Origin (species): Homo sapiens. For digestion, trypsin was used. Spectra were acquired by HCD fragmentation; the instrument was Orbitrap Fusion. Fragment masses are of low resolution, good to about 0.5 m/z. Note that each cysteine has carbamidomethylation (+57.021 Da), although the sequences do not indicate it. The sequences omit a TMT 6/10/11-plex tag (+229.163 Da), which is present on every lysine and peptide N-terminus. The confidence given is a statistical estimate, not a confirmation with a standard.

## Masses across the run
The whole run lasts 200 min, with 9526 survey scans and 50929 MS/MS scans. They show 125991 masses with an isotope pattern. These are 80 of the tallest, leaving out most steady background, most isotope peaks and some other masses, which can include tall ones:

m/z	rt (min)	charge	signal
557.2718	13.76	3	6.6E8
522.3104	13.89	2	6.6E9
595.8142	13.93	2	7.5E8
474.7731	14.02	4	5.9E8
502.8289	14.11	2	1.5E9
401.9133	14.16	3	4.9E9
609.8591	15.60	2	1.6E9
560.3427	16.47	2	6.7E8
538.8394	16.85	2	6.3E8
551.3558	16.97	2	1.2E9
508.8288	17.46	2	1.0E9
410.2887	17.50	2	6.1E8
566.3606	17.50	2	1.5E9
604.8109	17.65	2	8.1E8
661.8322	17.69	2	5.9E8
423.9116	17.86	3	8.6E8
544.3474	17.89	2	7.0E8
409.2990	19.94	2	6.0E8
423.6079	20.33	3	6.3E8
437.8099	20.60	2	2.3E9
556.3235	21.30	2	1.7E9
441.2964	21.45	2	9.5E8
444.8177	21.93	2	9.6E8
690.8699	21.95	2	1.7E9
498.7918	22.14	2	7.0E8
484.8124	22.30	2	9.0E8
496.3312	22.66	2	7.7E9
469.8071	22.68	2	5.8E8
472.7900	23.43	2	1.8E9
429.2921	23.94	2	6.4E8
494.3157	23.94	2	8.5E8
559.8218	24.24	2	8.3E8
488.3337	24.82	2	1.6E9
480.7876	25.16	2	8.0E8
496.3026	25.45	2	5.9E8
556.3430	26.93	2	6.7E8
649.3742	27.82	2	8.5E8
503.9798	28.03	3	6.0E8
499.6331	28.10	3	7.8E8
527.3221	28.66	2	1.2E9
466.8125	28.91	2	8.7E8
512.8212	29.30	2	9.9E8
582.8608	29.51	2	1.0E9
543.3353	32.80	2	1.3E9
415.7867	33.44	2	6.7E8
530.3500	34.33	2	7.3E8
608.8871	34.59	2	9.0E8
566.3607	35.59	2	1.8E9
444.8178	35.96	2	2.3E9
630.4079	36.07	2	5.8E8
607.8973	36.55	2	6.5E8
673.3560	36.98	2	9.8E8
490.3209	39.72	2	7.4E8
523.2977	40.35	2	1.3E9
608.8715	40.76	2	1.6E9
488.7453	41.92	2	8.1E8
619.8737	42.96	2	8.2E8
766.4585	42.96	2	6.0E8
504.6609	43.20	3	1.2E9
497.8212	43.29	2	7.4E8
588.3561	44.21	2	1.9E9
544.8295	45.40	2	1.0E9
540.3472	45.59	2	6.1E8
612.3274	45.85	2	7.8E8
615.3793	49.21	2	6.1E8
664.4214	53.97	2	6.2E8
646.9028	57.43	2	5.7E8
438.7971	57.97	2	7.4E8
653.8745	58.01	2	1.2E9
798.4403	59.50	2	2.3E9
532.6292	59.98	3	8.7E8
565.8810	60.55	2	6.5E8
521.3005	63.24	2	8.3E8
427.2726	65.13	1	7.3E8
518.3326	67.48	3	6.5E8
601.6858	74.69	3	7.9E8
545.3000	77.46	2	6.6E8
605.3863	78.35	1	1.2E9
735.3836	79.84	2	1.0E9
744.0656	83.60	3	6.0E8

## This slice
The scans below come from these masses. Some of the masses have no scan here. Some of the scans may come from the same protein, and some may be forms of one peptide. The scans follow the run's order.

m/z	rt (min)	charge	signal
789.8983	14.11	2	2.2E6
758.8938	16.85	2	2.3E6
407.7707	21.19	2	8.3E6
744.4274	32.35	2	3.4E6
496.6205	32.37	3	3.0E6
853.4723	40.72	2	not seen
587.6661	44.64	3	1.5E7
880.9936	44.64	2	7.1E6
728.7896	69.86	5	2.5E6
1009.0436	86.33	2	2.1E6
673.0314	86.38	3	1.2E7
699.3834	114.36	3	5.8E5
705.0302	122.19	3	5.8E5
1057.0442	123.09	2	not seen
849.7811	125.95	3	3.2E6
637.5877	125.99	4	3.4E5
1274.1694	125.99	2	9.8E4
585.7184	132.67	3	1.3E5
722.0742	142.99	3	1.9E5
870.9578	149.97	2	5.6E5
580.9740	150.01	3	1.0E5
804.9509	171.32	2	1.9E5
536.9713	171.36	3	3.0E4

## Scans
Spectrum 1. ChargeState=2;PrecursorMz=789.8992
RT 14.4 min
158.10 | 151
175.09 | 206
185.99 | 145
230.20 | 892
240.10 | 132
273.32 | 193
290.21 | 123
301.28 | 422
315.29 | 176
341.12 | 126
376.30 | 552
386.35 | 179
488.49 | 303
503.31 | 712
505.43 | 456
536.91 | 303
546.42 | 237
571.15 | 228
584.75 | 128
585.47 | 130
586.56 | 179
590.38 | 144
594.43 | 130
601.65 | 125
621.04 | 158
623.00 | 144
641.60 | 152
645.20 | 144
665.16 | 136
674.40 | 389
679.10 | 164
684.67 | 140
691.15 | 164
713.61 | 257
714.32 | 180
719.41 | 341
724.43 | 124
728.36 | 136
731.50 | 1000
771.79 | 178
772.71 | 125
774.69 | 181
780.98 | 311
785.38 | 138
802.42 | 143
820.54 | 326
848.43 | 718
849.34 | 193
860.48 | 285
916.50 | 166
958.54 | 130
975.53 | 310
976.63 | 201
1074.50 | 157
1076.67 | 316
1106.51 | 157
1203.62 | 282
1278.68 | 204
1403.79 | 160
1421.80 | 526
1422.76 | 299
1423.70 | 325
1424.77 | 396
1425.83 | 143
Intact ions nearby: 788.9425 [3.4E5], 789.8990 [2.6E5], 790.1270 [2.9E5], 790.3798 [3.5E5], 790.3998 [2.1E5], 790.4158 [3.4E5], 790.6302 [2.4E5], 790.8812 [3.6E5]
Fragment matches: 273.32 is a1, 301.28 is b1, 376.30 is y1, 503.31 is b3, 505.43 is y2, 590.38 is b4, 719.41 is b5, 731.50 is y4, 780.98 is precursor-H2O²⁺, 848.43 is b6, 849.34 is b6 isotope, 860.48 is y5, 1074.50 is b8, 1076.67 is y7, 1203.62 is b9, 1278.68 is y9
Possible identities:
  ASDSEEPEEK 0.99

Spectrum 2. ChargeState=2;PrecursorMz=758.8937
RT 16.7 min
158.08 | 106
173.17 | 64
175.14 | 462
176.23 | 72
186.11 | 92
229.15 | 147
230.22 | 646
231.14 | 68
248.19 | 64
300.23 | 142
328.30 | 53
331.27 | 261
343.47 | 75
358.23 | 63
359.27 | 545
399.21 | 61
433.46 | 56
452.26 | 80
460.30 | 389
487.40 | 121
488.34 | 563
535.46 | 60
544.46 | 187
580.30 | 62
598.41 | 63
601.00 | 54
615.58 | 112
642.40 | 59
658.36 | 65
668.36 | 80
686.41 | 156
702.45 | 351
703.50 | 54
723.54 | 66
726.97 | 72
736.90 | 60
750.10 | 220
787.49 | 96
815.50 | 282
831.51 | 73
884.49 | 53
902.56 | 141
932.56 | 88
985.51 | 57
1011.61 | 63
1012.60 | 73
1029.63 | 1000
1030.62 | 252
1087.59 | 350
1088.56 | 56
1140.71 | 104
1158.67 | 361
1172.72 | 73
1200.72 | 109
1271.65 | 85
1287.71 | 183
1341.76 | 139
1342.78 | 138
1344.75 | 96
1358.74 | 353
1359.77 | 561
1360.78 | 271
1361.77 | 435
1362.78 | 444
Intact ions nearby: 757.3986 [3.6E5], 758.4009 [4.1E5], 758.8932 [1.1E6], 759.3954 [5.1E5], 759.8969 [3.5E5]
Fragment matches: 158.08 is y1-NH3, 175.14 is y1, 229.15 is y2-NH3, 300.23 is y3-NH3, 331.27 is a1, 359.27 is b1, 460.30 is a2, 487.40 is y5, 488.34 is b2, 598.41 is y6-NH3, 615.58 is y6, 658.36 is a4, 668.36 is b4-H2O, 686.41 is b4, 702.45 is y7, 703.50 is y7 isotope, 750.10 is precursor-H2O²⁺, 787.49 is a5, 815.50 is b5, 831.51 is y8, 884.49 is b6-H2O, 902.56 is b6, 932.56 is y9, 1011.61 is y10-H2O, 1029.63 is y10, 1087.59 is b8, 1088.56 is b8 isotope, 1140.71 is y11-H2O, 1158.67 is y11, 1172.72 is a9, 1200.72 is b9, 1271.65 is b10, 1342.78 is b11
Possible identities:
  EEPTESQGLAAR 0.99

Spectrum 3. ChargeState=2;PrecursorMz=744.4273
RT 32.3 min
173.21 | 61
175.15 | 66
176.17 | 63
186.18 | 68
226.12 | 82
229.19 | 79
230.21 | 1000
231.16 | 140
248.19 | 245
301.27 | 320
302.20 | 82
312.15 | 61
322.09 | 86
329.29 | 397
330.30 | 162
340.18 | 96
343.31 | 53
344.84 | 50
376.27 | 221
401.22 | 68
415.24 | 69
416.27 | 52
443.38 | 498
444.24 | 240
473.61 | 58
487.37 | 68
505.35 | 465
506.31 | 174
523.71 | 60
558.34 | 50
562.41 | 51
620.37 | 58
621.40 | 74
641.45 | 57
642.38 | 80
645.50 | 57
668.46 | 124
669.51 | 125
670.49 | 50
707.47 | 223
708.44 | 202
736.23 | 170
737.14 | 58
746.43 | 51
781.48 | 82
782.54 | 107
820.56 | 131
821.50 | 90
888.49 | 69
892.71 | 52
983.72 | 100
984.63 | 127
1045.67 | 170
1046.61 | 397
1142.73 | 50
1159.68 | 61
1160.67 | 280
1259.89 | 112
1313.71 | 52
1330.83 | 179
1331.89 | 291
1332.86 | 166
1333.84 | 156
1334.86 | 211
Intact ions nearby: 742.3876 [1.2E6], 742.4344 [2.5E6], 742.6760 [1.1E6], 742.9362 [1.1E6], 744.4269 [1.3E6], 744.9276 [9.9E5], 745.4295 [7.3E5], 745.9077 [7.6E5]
Fragment matches: 301.27 is a1, 329.29 is b1, 376.27 is y1, 415.24 is a2, 443.38 is b2, 487.37 is y2-H2O, 505.35 is y2, 506.31 is y2 isotope, 620.37 is y3, 668.46 is b4, 707.47 is y4, 781.48 is b5, 820.56 is y5, 983.72 is b7, 1045.67 is y7, 1142.73 is y8-NH3, 1159.68 is y8
Possible identities:
  VNPQISDEK 0.99

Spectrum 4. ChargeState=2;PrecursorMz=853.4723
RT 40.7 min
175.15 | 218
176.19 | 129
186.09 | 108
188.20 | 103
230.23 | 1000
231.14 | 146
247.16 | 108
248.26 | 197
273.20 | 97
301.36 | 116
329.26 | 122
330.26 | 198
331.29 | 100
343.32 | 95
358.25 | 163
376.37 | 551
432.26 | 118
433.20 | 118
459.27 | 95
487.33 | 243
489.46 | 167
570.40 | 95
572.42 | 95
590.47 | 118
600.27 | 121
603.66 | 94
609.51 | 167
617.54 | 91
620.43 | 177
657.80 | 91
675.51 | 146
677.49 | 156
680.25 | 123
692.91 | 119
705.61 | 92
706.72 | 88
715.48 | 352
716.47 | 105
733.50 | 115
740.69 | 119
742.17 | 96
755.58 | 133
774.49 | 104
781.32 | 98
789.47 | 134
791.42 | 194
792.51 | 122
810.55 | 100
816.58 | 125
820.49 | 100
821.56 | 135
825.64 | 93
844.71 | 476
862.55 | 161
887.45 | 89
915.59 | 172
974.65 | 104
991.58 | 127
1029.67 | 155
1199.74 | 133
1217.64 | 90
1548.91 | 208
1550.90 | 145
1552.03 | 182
Fragment matches: 330.26 is a1, 358.25 is b1, 376.37 is y1, 459.27 is a2, 487.33 is b2, 489.46 is y2, 572.42 is a3, 590.47 is y3, 677.49 is y4, 715.48 is b4, 716.47 is b4 isotope, 791.42 is y5, 792.51 is y5 isotope, 844.71 is precursor-H2O²⁺, 862.55 is y6, 915.59 is b6, 974.65 is y7-NH3, 991.58 is y7, 1029.67 is b7, 1199.74 is b9-H2O, 1217.64 is b9
Possible identities:
  QELDEANSTIK 0.99

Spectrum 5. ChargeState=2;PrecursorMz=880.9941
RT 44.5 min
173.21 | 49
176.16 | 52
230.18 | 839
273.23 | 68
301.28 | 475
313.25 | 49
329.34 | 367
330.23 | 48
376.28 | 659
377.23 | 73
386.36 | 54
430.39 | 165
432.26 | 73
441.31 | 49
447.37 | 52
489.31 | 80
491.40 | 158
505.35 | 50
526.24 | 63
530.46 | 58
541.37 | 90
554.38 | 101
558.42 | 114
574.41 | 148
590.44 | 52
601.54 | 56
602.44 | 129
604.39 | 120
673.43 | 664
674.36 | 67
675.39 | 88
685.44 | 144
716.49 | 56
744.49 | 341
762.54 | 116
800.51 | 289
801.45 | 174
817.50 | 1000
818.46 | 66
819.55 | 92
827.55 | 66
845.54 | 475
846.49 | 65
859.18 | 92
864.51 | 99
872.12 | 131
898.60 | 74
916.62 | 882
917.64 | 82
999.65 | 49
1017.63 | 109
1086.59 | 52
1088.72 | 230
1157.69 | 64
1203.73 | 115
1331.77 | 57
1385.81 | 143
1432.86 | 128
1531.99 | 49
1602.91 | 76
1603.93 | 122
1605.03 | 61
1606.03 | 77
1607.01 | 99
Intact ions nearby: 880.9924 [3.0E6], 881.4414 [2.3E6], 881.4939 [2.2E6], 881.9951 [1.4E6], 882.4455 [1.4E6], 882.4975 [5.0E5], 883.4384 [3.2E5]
Fragment matches: 301.28 is a1, 329.34 is b1, 376.28 is y1, 377.23 is y1 isotope, 430.39 is b2, 491.40 is y2, 530.46 is a3, 541.37 is b3-NH3, 558.42 is b3, 602.44 is y10²⁺, 604.39 is y3, 673.43 is b4, 674.36 is b4 isotope, 675.39 is y4, 716.49 is a5, 744.49 is b5, 762.54 is y5, 817.50 is a6, 819.55 is y6, 827.55 is b6-H2O, 845.54 is b6, 846.49 is b6 isotope, 872.12 is precursor-H2O²⁺, 898.60 is y7-H2O, 916.62 is y7, 917.64 is y7 isotope, 1017.63 is y8, 1086.59 is b9, 1088.72 is y9, 1157.69 is b10, 1203.73 is y10, 1331.77 is y11, 1385.81 is b12, 1432.86 is y12
Possible identities:
  VTQDATPGSALDK 0.99

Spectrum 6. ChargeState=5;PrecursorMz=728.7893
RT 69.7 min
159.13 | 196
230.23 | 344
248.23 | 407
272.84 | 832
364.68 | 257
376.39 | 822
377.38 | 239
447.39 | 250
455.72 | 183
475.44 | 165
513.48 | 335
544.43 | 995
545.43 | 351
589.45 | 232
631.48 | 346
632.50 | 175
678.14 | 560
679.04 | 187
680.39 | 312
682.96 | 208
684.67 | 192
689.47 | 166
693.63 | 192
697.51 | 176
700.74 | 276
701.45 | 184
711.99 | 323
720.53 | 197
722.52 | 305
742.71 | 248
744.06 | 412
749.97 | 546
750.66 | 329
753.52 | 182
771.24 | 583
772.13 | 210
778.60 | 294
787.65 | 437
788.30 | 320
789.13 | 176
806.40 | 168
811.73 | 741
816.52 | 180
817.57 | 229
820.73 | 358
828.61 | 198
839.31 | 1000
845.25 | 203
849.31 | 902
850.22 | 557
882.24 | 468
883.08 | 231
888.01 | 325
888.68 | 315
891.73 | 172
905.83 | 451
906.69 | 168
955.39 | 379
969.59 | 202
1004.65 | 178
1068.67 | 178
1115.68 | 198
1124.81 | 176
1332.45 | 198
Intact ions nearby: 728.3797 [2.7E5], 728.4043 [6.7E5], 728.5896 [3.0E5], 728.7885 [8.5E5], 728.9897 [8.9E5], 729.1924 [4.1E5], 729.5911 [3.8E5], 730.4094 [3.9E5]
Fragment matches: 272.84 is y3²⁺, 376.39 is y1, 377.38 is y1 isotope, 447.39 is y2, 544.43 is y3, 545.43 is y3 isotope, 631.48 is y4, 632.50 is y4 isotope, 700.74 is y18³⁺, 778.60 is b5-H2O, 811.73 is b21³⁺, 845.25 is b22³⁺, 905.83 is b15²⁺, 955.39 is b16²⁺, 1115.68 is b19-H2O²⁺, 1124.81 is b19²⁺
Possible identities:
  RPTPN[+0.9840]DDTLDEGVGLVHSNIATEHIPSPAK 0.35
  RPTPNDDTLDEGVGLVHSNIATEHIPSPAK via the M+1 peak 0.30

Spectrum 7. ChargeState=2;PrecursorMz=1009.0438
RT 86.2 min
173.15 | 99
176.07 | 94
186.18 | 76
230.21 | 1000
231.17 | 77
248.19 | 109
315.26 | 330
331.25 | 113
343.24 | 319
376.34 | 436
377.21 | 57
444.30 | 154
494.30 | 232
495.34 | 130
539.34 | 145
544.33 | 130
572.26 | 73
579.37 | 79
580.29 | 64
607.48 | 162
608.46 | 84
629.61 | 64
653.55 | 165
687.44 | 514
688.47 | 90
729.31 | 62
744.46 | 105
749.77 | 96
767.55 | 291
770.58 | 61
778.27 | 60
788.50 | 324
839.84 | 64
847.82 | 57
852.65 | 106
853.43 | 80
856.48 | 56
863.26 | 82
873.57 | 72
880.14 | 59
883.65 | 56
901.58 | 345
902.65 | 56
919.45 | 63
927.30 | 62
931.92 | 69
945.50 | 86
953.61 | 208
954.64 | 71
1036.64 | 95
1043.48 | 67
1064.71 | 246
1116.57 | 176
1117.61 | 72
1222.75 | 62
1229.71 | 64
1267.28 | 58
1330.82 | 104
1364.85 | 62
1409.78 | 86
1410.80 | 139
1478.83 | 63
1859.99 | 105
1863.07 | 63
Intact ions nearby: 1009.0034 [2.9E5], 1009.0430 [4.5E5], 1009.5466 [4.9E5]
Fragment matches: 315.26 is a1, 343.24 is b1, 376.34 is y1, 377.21 is y1 isotope, 444.30 is b2, 539.34 is y2, 544.33 is a3, 572.26 is b3, 653.55 is y3, 687.44 is b4, 688.47 is b4 isotope, 767.55 is y4, 770.58 is b5-H2O, 788.50 is b5, 873.57 is a6, 883.65 is b6-H2O, 901.58 is b6, 902.65 is b6 isotope, 953.61 is y5, 954.64 is y5 isotope, 1036.64 is a7, 1064.71 is b7, 1116.57 is y6, 1117.61 is y6 isotope, 1222.75 is a8, 1229.71 is y7, 1330.82 is y8, 1364.85 is b9, 1478.83 is b10
Possible identities:
  ITQDTLYWNNYK 0.99

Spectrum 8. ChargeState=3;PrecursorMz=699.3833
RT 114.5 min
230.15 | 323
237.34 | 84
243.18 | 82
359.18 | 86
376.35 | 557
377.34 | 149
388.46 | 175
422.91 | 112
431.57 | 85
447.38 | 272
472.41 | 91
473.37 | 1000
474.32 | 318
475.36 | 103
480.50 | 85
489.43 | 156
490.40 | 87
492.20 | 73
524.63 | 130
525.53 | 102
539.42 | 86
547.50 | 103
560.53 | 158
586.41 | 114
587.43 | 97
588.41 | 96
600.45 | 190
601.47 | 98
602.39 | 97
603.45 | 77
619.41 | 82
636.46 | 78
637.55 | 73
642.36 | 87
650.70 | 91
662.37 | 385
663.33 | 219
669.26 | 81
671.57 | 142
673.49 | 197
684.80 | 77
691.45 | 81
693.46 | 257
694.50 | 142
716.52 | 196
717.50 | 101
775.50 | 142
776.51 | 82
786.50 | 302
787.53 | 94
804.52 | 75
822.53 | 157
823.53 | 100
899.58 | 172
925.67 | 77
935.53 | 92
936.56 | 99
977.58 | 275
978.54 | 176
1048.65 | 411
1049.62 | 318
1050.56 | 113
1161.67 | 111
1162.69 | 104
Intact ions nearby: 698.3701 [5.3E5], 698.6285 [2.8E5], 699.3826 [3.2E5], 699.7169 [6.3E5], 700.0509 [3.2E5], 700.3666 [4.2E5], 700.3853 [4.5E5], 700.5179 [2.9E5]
Fragment matches: 237.34 is y2²⁺, 376.35 is y1, 377.34 is y1 isotope, 473.37 is y2, 474.32 is y2 isotope, 480.50 is b7-H2O²⁺, 489.43 is b7²⁺, 560.53 is y8²⁺, 619.41 is y3-NH3, 636.46 is y3, 662.37 is b4, 663.33 is b4 isotope, 693.46 is y4, 694.50 is y4 isotope, 775.50 is b5, 776.51 is b5 isotope, 804.52 is y5-H2O, 822.53 is y5, 823.53 is y5 isotope, 935.53 is y6, 977.58 is b7, 978.54 is b7 isotope, 1048.65 is y7, 1049.62 is y7 isotope, 1161.67 is b9
Possible identities:
  MATELSDAILEGYPK 0.99

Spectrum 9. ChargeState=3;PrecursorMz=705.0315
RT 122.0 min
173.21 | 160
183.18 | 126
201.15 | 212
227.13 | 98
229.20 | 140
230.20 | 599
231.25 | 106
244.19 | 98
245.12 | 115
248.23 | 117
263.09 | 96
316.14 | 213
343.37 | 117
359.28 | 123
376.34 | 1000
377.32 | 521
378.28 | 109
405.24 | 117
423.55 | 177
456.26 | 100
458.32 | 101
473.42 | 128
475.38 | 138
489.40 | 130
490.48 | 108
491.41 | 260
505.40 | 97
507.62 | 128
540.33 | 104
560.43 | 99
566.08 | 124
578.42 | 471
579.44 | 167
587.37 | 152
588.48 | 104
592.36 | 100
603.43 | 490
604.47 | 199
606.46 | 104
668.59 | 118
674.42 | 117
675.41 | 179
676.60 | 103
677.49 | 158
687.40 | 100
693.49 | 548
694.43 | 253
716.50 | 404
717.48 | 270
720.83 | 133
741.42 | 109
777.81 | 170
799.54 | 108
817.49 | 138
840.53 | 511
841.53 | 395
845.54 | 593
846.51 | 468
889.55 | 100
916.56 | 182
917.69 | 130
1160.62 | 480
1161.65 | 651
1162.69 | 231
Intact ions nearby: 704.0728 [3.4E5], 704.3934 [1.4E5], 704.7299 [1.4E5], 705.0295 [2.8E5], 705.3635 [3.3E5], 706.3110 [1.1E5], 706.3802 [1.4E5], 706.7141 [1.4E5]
Fragment matches: 359.28 is y1-NH3, 376.34 is y1, 473.42 is y2-H2O, 491.41 is y2, 560.43 is y3-H2O, 578.42 is y3, 579.44 is y3 isotope, 603.43 is b3, 604.47 is b3 isotope, 675.41 is y4-H2O, 676.60 is y4-H2O isotope, 693.49 is y4, 694.43 is y4 isotope, 716.50 is b4, 840.53 is y5, 845.54 is b5, 916.56 is b6, 917.69 is b6 isotope, 1160.62 is b8
Possible identities:
  FPELEAEDIFDSDK 0.99

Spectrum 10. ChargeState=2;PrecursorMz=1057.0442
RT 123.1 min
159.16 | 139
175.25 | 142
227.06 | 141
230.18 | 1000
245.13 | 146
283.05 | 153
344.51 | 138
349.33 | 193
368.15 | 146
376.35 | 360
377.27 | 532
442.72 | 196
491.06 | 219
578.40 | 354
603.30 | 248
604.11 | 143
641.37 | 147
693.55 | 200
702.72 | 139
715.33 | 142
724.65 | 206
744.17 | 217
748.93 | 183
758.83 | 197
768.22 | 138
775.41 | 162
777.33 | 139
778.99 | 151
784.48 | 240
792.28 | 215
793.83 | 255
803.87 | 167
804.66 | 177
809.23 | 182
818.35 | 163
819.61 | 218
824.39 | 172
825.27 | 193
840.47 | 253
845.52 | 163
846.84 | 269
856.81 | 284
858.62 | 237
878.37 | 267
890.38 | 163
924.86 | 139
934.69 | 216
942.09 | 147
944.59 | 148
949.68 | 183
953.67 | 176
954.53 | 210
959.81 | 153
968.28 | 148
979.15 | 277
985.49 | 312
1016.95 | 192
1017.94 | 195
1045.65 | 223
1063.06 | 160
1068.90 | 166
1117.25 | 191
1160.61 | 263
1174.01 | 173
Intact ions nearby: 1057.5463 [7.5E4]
The same neutral mass as scan 9, at another charge. Recurring here: scan 9's b3, b5, b8, y1, y3 and y5.
Fragment matches: 349.33 is a1, 376.35 is y1, 377.27 is b1, 578.40 is y3, 603.30 is b3, 840.47 is y5, 845.52 is b5, 953.67 is y6, 1045.65 is b7, 1160.61 is b8
Possible identities:
  FPELEAEDIFDSDK 0.99

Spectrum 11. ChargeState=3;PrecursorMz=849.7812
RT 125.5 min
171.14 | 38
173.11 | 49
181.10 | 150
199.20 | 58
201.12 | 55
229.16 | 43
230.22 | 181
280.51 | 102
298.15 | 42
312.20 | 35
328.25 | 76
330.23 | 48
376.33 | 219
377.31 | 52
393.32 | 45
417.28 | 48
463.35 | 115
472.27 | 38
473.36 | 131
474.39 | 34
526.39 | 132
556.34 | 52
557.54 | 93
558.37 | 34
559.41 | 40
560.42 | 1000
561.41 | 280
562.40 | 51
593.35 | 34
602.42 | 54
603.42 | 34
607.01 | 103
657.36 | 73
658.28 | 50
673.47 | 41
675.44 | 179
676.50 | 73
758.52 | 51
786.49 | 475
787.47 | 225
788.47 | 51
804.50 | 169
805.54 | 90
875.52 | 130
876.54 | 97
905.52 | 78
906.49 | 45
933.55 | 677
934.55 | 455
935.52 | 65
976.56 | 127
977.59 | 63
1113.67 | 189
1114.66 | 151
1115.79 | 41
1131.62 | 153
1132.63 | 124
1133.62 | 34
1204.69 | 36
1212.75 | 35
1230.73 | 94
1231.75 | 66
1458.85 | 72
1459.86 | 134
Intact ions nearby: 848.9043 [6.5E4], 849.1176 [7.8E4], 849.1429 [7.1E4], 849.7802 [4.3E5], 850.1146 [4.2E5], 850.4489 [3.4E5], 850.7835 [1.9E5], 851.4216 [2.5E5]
Fragment matches: 376.33 is y1, 377.31 is y1 isotope, 393.32 is b1, 463.35 is y2, 556.34 is b2, 560.42 is y3, 561.41 is y3 isotope, 657.36 is b3, 675.44 is y4, 676.50 is y4 isotope, 786.49 is b4 or b11²⁺, 804.50 is y5, 805.54 is y5 isotope, 875.52 is y6, 905.52 is a5, 933.55 is b5, 934.55 is b5 isotope, 976.56 is y7, 977.59 is y7 isotope, 1113.67 is b7-H2O, 1114.66 is b7-H2O isotope, 1131.62 is b7, 1132.63 is b7 isotope, 1204.69 is y9, 1212.75 is b8-H2O, 1230.73 is b8, 1231.75 is b8 isotope, 1458.85 is b10
Possible identities:
  YYTEFPTVLDITAEDPSK 0.99

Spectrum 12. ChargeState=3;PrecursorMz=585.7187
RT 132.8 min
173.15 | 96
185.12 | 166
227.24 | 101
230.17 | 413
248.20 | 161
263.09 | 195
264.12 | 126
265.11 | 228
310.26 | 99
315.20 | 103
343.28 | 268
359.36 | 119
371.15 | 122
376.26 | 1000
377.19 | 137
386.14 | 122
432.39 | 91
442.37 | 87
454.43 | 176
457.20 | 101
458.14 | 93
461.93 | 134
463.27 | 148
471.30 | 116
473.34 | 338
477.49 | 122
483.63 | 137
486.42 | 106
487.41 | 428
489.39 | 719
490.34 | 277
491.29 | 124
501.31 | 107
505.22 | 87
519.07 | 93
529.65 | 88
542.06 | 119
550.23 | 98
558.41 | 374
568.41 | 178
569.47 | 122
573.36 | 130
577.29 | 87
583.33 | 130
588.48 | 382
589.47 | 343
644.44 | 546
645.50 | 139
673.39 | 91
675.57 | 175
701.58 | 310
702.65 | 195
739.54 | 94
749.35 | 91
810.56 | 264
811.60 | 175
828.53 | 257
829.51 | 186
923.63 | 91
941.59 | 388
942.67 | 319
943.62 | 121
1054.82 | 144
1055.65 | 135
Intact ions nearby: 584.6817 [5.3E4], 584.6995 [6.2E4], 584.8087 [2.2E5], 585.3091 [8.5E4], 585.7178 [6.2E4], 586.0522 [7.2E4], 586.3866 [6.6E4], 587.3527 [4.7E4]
Fragment matches: 359.36 is b1 or y1-NH3, 376.26 is y1, 377.19 is y1 isotope, 432.39 is a2, 471.30 is b7²⁺ or y2-H2O, 489.39 is y2, 490.34 is y2 isotope, 573.36 is b3, 588.48 is y3, 644.44 is b4, 645.50 is b4 isotope, 701.58 is y4, 828.53 is b6, 923.63 is b7-H2O, 941.59 is b7, 1054.82 is b8
Possible identities:
  ETLAPSLLLVLK 0.99

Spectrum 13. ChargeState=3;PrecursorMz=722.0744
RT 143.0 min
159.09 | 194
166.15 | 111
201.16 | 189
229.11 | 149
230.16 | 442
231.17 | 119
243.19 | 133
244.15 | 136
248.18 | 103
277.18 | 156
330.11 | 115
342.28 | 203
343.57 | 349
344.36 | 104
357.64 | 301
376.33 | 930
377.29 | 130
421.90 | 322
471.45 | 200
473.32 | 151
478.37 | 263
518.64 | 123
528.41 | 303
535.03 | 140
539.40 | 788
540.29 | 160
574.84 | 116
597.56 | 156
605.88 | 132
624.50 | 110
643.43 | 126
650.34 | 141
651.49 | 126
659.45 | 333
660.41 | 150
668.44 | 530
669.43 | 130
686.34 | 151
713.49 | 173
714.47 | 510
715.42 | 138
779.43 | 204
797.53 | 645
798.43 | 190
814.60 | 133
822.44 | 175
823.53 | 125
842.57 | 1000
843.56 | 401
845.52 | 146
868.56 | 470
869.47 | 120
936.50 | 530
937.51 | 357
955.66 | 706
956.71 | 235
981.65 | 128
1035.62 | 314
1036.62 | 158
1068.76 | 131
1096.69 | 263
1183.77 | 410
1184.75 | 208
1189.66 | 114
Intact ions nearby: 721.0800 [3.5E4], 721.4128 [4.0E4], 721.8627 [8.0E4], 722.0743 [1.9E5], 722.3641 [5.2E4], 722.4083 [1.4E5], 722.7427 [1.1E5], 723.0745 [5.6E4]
Fragment matches: 159.09 is imm. W, 376.33 is y1, 377.29 is y1 isotope, 471.45 is b2, 528.41 is b3, 535.03 is b7²⁺, 539.40 is y2, 540.29 is y2 isotope, 668.44 is y3, 669.43 is y3 isotope, 714.47 is b4, 715.42 is b4 isotope, 797.53 is y4, 798.43 is y4 isotope, 814.60 is a5, 842.57 is b5, 843.56 is b5 isotope, 868.56 is y5, 869.47 is y5 isotope, 955.66 is b6, 956.71 is b6 isotope, 981.65 is y6, 1068.76 is b7, 1096.69 is y7, 1183.77 is b8, 1184.75 is b8 isotope
Possible identities:
  LQGWQLIDLAEEYK 0.99

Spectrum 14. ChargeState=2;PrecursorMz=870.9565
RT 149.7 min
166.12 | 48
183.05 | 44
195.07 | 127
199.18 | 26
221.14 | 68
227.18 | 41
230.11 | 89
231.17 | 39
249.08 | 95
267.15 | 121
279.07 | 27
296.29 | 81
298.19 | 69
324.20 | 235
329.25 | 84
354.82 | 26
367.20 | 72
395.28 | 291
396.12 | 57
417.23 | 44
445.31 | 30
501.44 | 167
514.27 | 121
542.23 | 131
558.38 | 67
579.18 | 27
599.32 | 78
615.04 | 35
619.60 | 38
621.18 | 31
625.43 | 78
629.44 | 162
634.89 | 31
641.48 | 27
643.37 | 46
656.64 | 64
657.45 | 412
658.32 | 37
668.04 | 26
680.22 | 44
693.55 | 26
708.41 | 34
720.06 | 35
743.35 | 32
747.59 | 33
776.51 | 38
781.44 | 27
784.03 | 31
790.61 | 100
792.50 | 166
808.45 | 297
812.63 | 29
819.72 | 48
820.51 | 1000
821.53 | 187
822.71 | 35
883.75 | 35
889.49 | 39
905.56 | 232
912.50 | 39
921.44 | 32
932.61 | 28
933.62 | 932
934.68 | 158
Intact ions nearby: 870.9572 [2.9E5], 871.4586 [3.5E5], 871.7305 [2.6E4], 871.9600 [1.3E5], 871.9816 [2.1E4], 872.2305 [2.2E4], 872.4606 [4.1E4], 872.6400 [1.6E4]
Fragment matches: 166.12 is y1, 267.15 is y2, 329.25 is b1, 501.44 is b3, 558.38 is b4, 629.44 is a5, 657.45 is b5, 658.32 is b5 isotope, 792.50 is a6, 808.45 is y7, 820.51 is b6, 821.53 is b6 isotope, 905.56 is a7, 921.44 is y8, 933.62 is b7, 934.68 is b7 isotope
Possible identities:
  VGDGVYLPPEAFTF 0.99

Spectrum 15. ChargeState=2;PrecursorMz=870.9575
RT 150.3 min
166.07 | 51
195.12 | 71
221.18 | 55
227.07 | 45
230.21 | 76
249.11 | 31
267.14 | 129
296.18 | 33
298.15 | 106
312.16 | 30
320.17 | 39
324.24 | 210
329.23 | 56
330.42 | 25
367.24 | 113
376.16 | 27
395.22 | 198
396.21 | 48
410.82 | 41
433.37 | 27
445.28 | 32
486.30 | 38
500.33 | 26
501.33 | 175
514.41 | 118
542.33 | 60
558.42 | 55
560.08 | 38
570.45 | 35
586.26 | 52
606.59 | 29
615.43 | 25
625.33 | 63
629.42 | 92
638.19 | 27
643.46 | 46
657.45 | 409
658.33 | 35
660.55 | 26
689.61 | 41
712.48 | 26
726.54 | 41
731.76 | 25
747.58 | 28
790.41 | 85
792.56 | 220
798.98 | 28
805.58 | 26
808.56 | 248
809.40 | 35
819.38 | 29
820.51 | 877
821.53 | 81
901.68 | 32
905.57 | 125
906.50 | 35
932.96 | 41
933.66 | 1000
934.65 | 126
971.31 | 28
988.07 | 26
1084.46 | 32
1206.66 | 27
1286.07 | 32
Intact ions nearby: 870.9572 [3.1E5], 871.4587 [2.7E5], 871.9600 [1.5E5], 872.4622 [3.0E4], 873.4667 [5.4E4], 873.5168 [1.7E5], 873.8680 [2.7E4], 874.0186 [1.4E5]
The same precursor as scan 14. The peaks in common include that scan's b3, b4, b5, b6, b7, y1, y2 and y7.
Fragment matches: 166.07 is y1, 249.11 is y2-H2O, 267.14 is y2, 329.23 is b1, 501.33 is b3, 558.42 is b4, 629.42 is a5, 657.45 is b5, 658.33 is b5 isotope, 790.41 is y7-H2O, 792.56 is a6, 808.56 is y7, 809.40 is y7 isotope, 820.51 is b6, 821.53 is b6 isotope, 905.57 is a7, 933.66 is b7, 934.65 is b7 isotope, 1084.46 is y9
Possible identities:
  VGDGVYLPPEAFTF 0.99

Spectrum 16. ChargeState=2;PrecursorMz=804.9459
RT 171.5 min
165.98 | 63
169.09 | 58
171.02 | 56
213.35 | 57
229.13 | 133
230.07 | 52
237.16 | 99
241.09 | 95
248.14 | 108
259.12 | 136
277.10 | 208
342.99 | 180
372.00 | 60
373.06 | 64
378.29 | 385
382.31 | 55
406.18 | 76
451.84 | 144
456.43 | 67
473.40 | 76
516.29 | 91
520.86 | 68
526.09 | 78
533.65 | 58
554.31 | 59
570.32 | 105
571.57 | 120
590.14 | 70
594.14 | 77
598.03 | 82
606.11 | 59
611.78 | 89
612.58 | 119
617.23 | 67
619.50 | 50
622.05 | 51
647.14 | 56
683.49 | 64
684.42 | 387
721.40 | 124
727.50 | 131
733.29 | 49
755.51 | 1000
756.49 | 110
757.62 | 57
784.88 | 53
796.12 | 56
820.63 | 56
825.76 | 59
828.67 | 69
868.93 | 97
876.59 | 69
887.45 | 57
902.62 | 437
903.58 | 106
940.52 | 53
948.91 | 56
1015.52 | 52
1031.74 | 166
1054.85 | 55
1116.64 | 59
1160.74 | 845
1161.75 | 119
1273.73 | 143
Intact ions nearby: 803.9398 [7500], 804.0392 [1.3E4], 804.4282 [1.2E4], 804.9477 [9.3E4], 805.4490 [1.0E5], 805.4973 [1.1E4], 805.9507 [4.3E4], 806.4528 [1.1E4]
Fragment matches: 165.98 is y1, 237.16 is y2, 456.43 is b2, 570.32 is b3, 684.42 is b4, 727.50 is a5, 755.51 is b5, 756.49 is b5 isotope, 796.12 is precursor-H2O²⁺, 902.62 is b6, 903.58 is b6 isotope, 1031.74 is b7, 1160.74 is b8, 1161.75 is b8 isotope, 1273.73 is b9
Possible identities:
  LLNNAFEELVAF 0.99

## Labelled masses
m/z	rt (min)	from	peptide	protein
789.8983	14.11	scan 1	ASDSEEPEEK	LNPK
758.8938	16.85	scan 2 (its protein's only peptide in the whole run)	EEPTESQGLAAR	PHRF1 (rests on one peptide)
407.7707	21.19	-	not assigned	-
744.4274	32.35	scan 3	VNPQISDEK	DNMT1
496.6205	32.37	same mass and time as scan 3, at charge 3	VNPQISDEK	DNMT1
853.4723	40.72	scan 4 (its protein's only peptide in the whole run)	QELDEANSTIK	UNK (rests on one peptide)
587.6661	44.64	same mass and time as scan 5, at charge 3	VTQDATPGSALDK	HMGCS1
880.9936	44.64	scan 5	VTQDATPGSALDK	HMGCS1
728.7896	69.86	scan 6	RPTPN[+0.9840]DDTLDEGVGLVHSNIATEHIPSPAK (only a guess)	HMGCS1, if the peptide is right
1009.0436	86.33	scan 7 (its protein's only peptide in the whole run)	ITQDTLYWNNYK	UTP15 (rests on one peptide)
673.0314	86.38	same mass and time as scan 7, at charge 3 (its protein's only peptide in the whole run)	ITQDTLYWNNYK	UTP15 (rests on one peptide)
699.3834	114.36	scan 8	MATELSDAILEGYPK	PSMC3IP
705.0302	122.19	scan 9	FPELEAEDIFDSDK	CLMN
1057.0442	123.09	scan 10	FPELEAEDIFDSDK	CLMN
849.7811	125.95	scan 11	YYTEFPTVLDITAEDPSK	HAT1
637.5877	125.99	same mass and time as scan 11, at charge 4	YYTEFPTVLDITAEDPSK	HAT1
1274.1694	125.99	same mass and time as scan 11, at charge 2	YYTEFPTVLDITAEDPSK	HAT1
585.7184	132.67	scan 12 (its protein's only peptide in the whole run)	ETLAPSLLLVLK	PPIP5K1 (rests on one peptide)
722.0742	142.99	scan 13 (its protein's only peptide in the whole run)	LQGWQLIDLAEEYK	MTMR6 (rests on one peptide)
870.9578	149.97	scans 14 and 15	VGDGVYLPPEAFTF	DNMT1
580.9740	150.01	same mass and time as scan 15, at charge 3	VGDGVYLPPEAFTF	DNMT1
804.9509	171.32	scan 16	LLNNAFEELVAF	MCM3
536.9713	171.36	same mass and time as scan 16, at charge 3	LLNNAFEELVAF	MCM3

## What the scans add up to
- Scans 3, 14 and 15: 2 peptides of DNA (cytosine-5)-methyltransferase 1 (DNMT1, P26358). These scans cover residues 307-315 and 935-948 of its 1616 residues.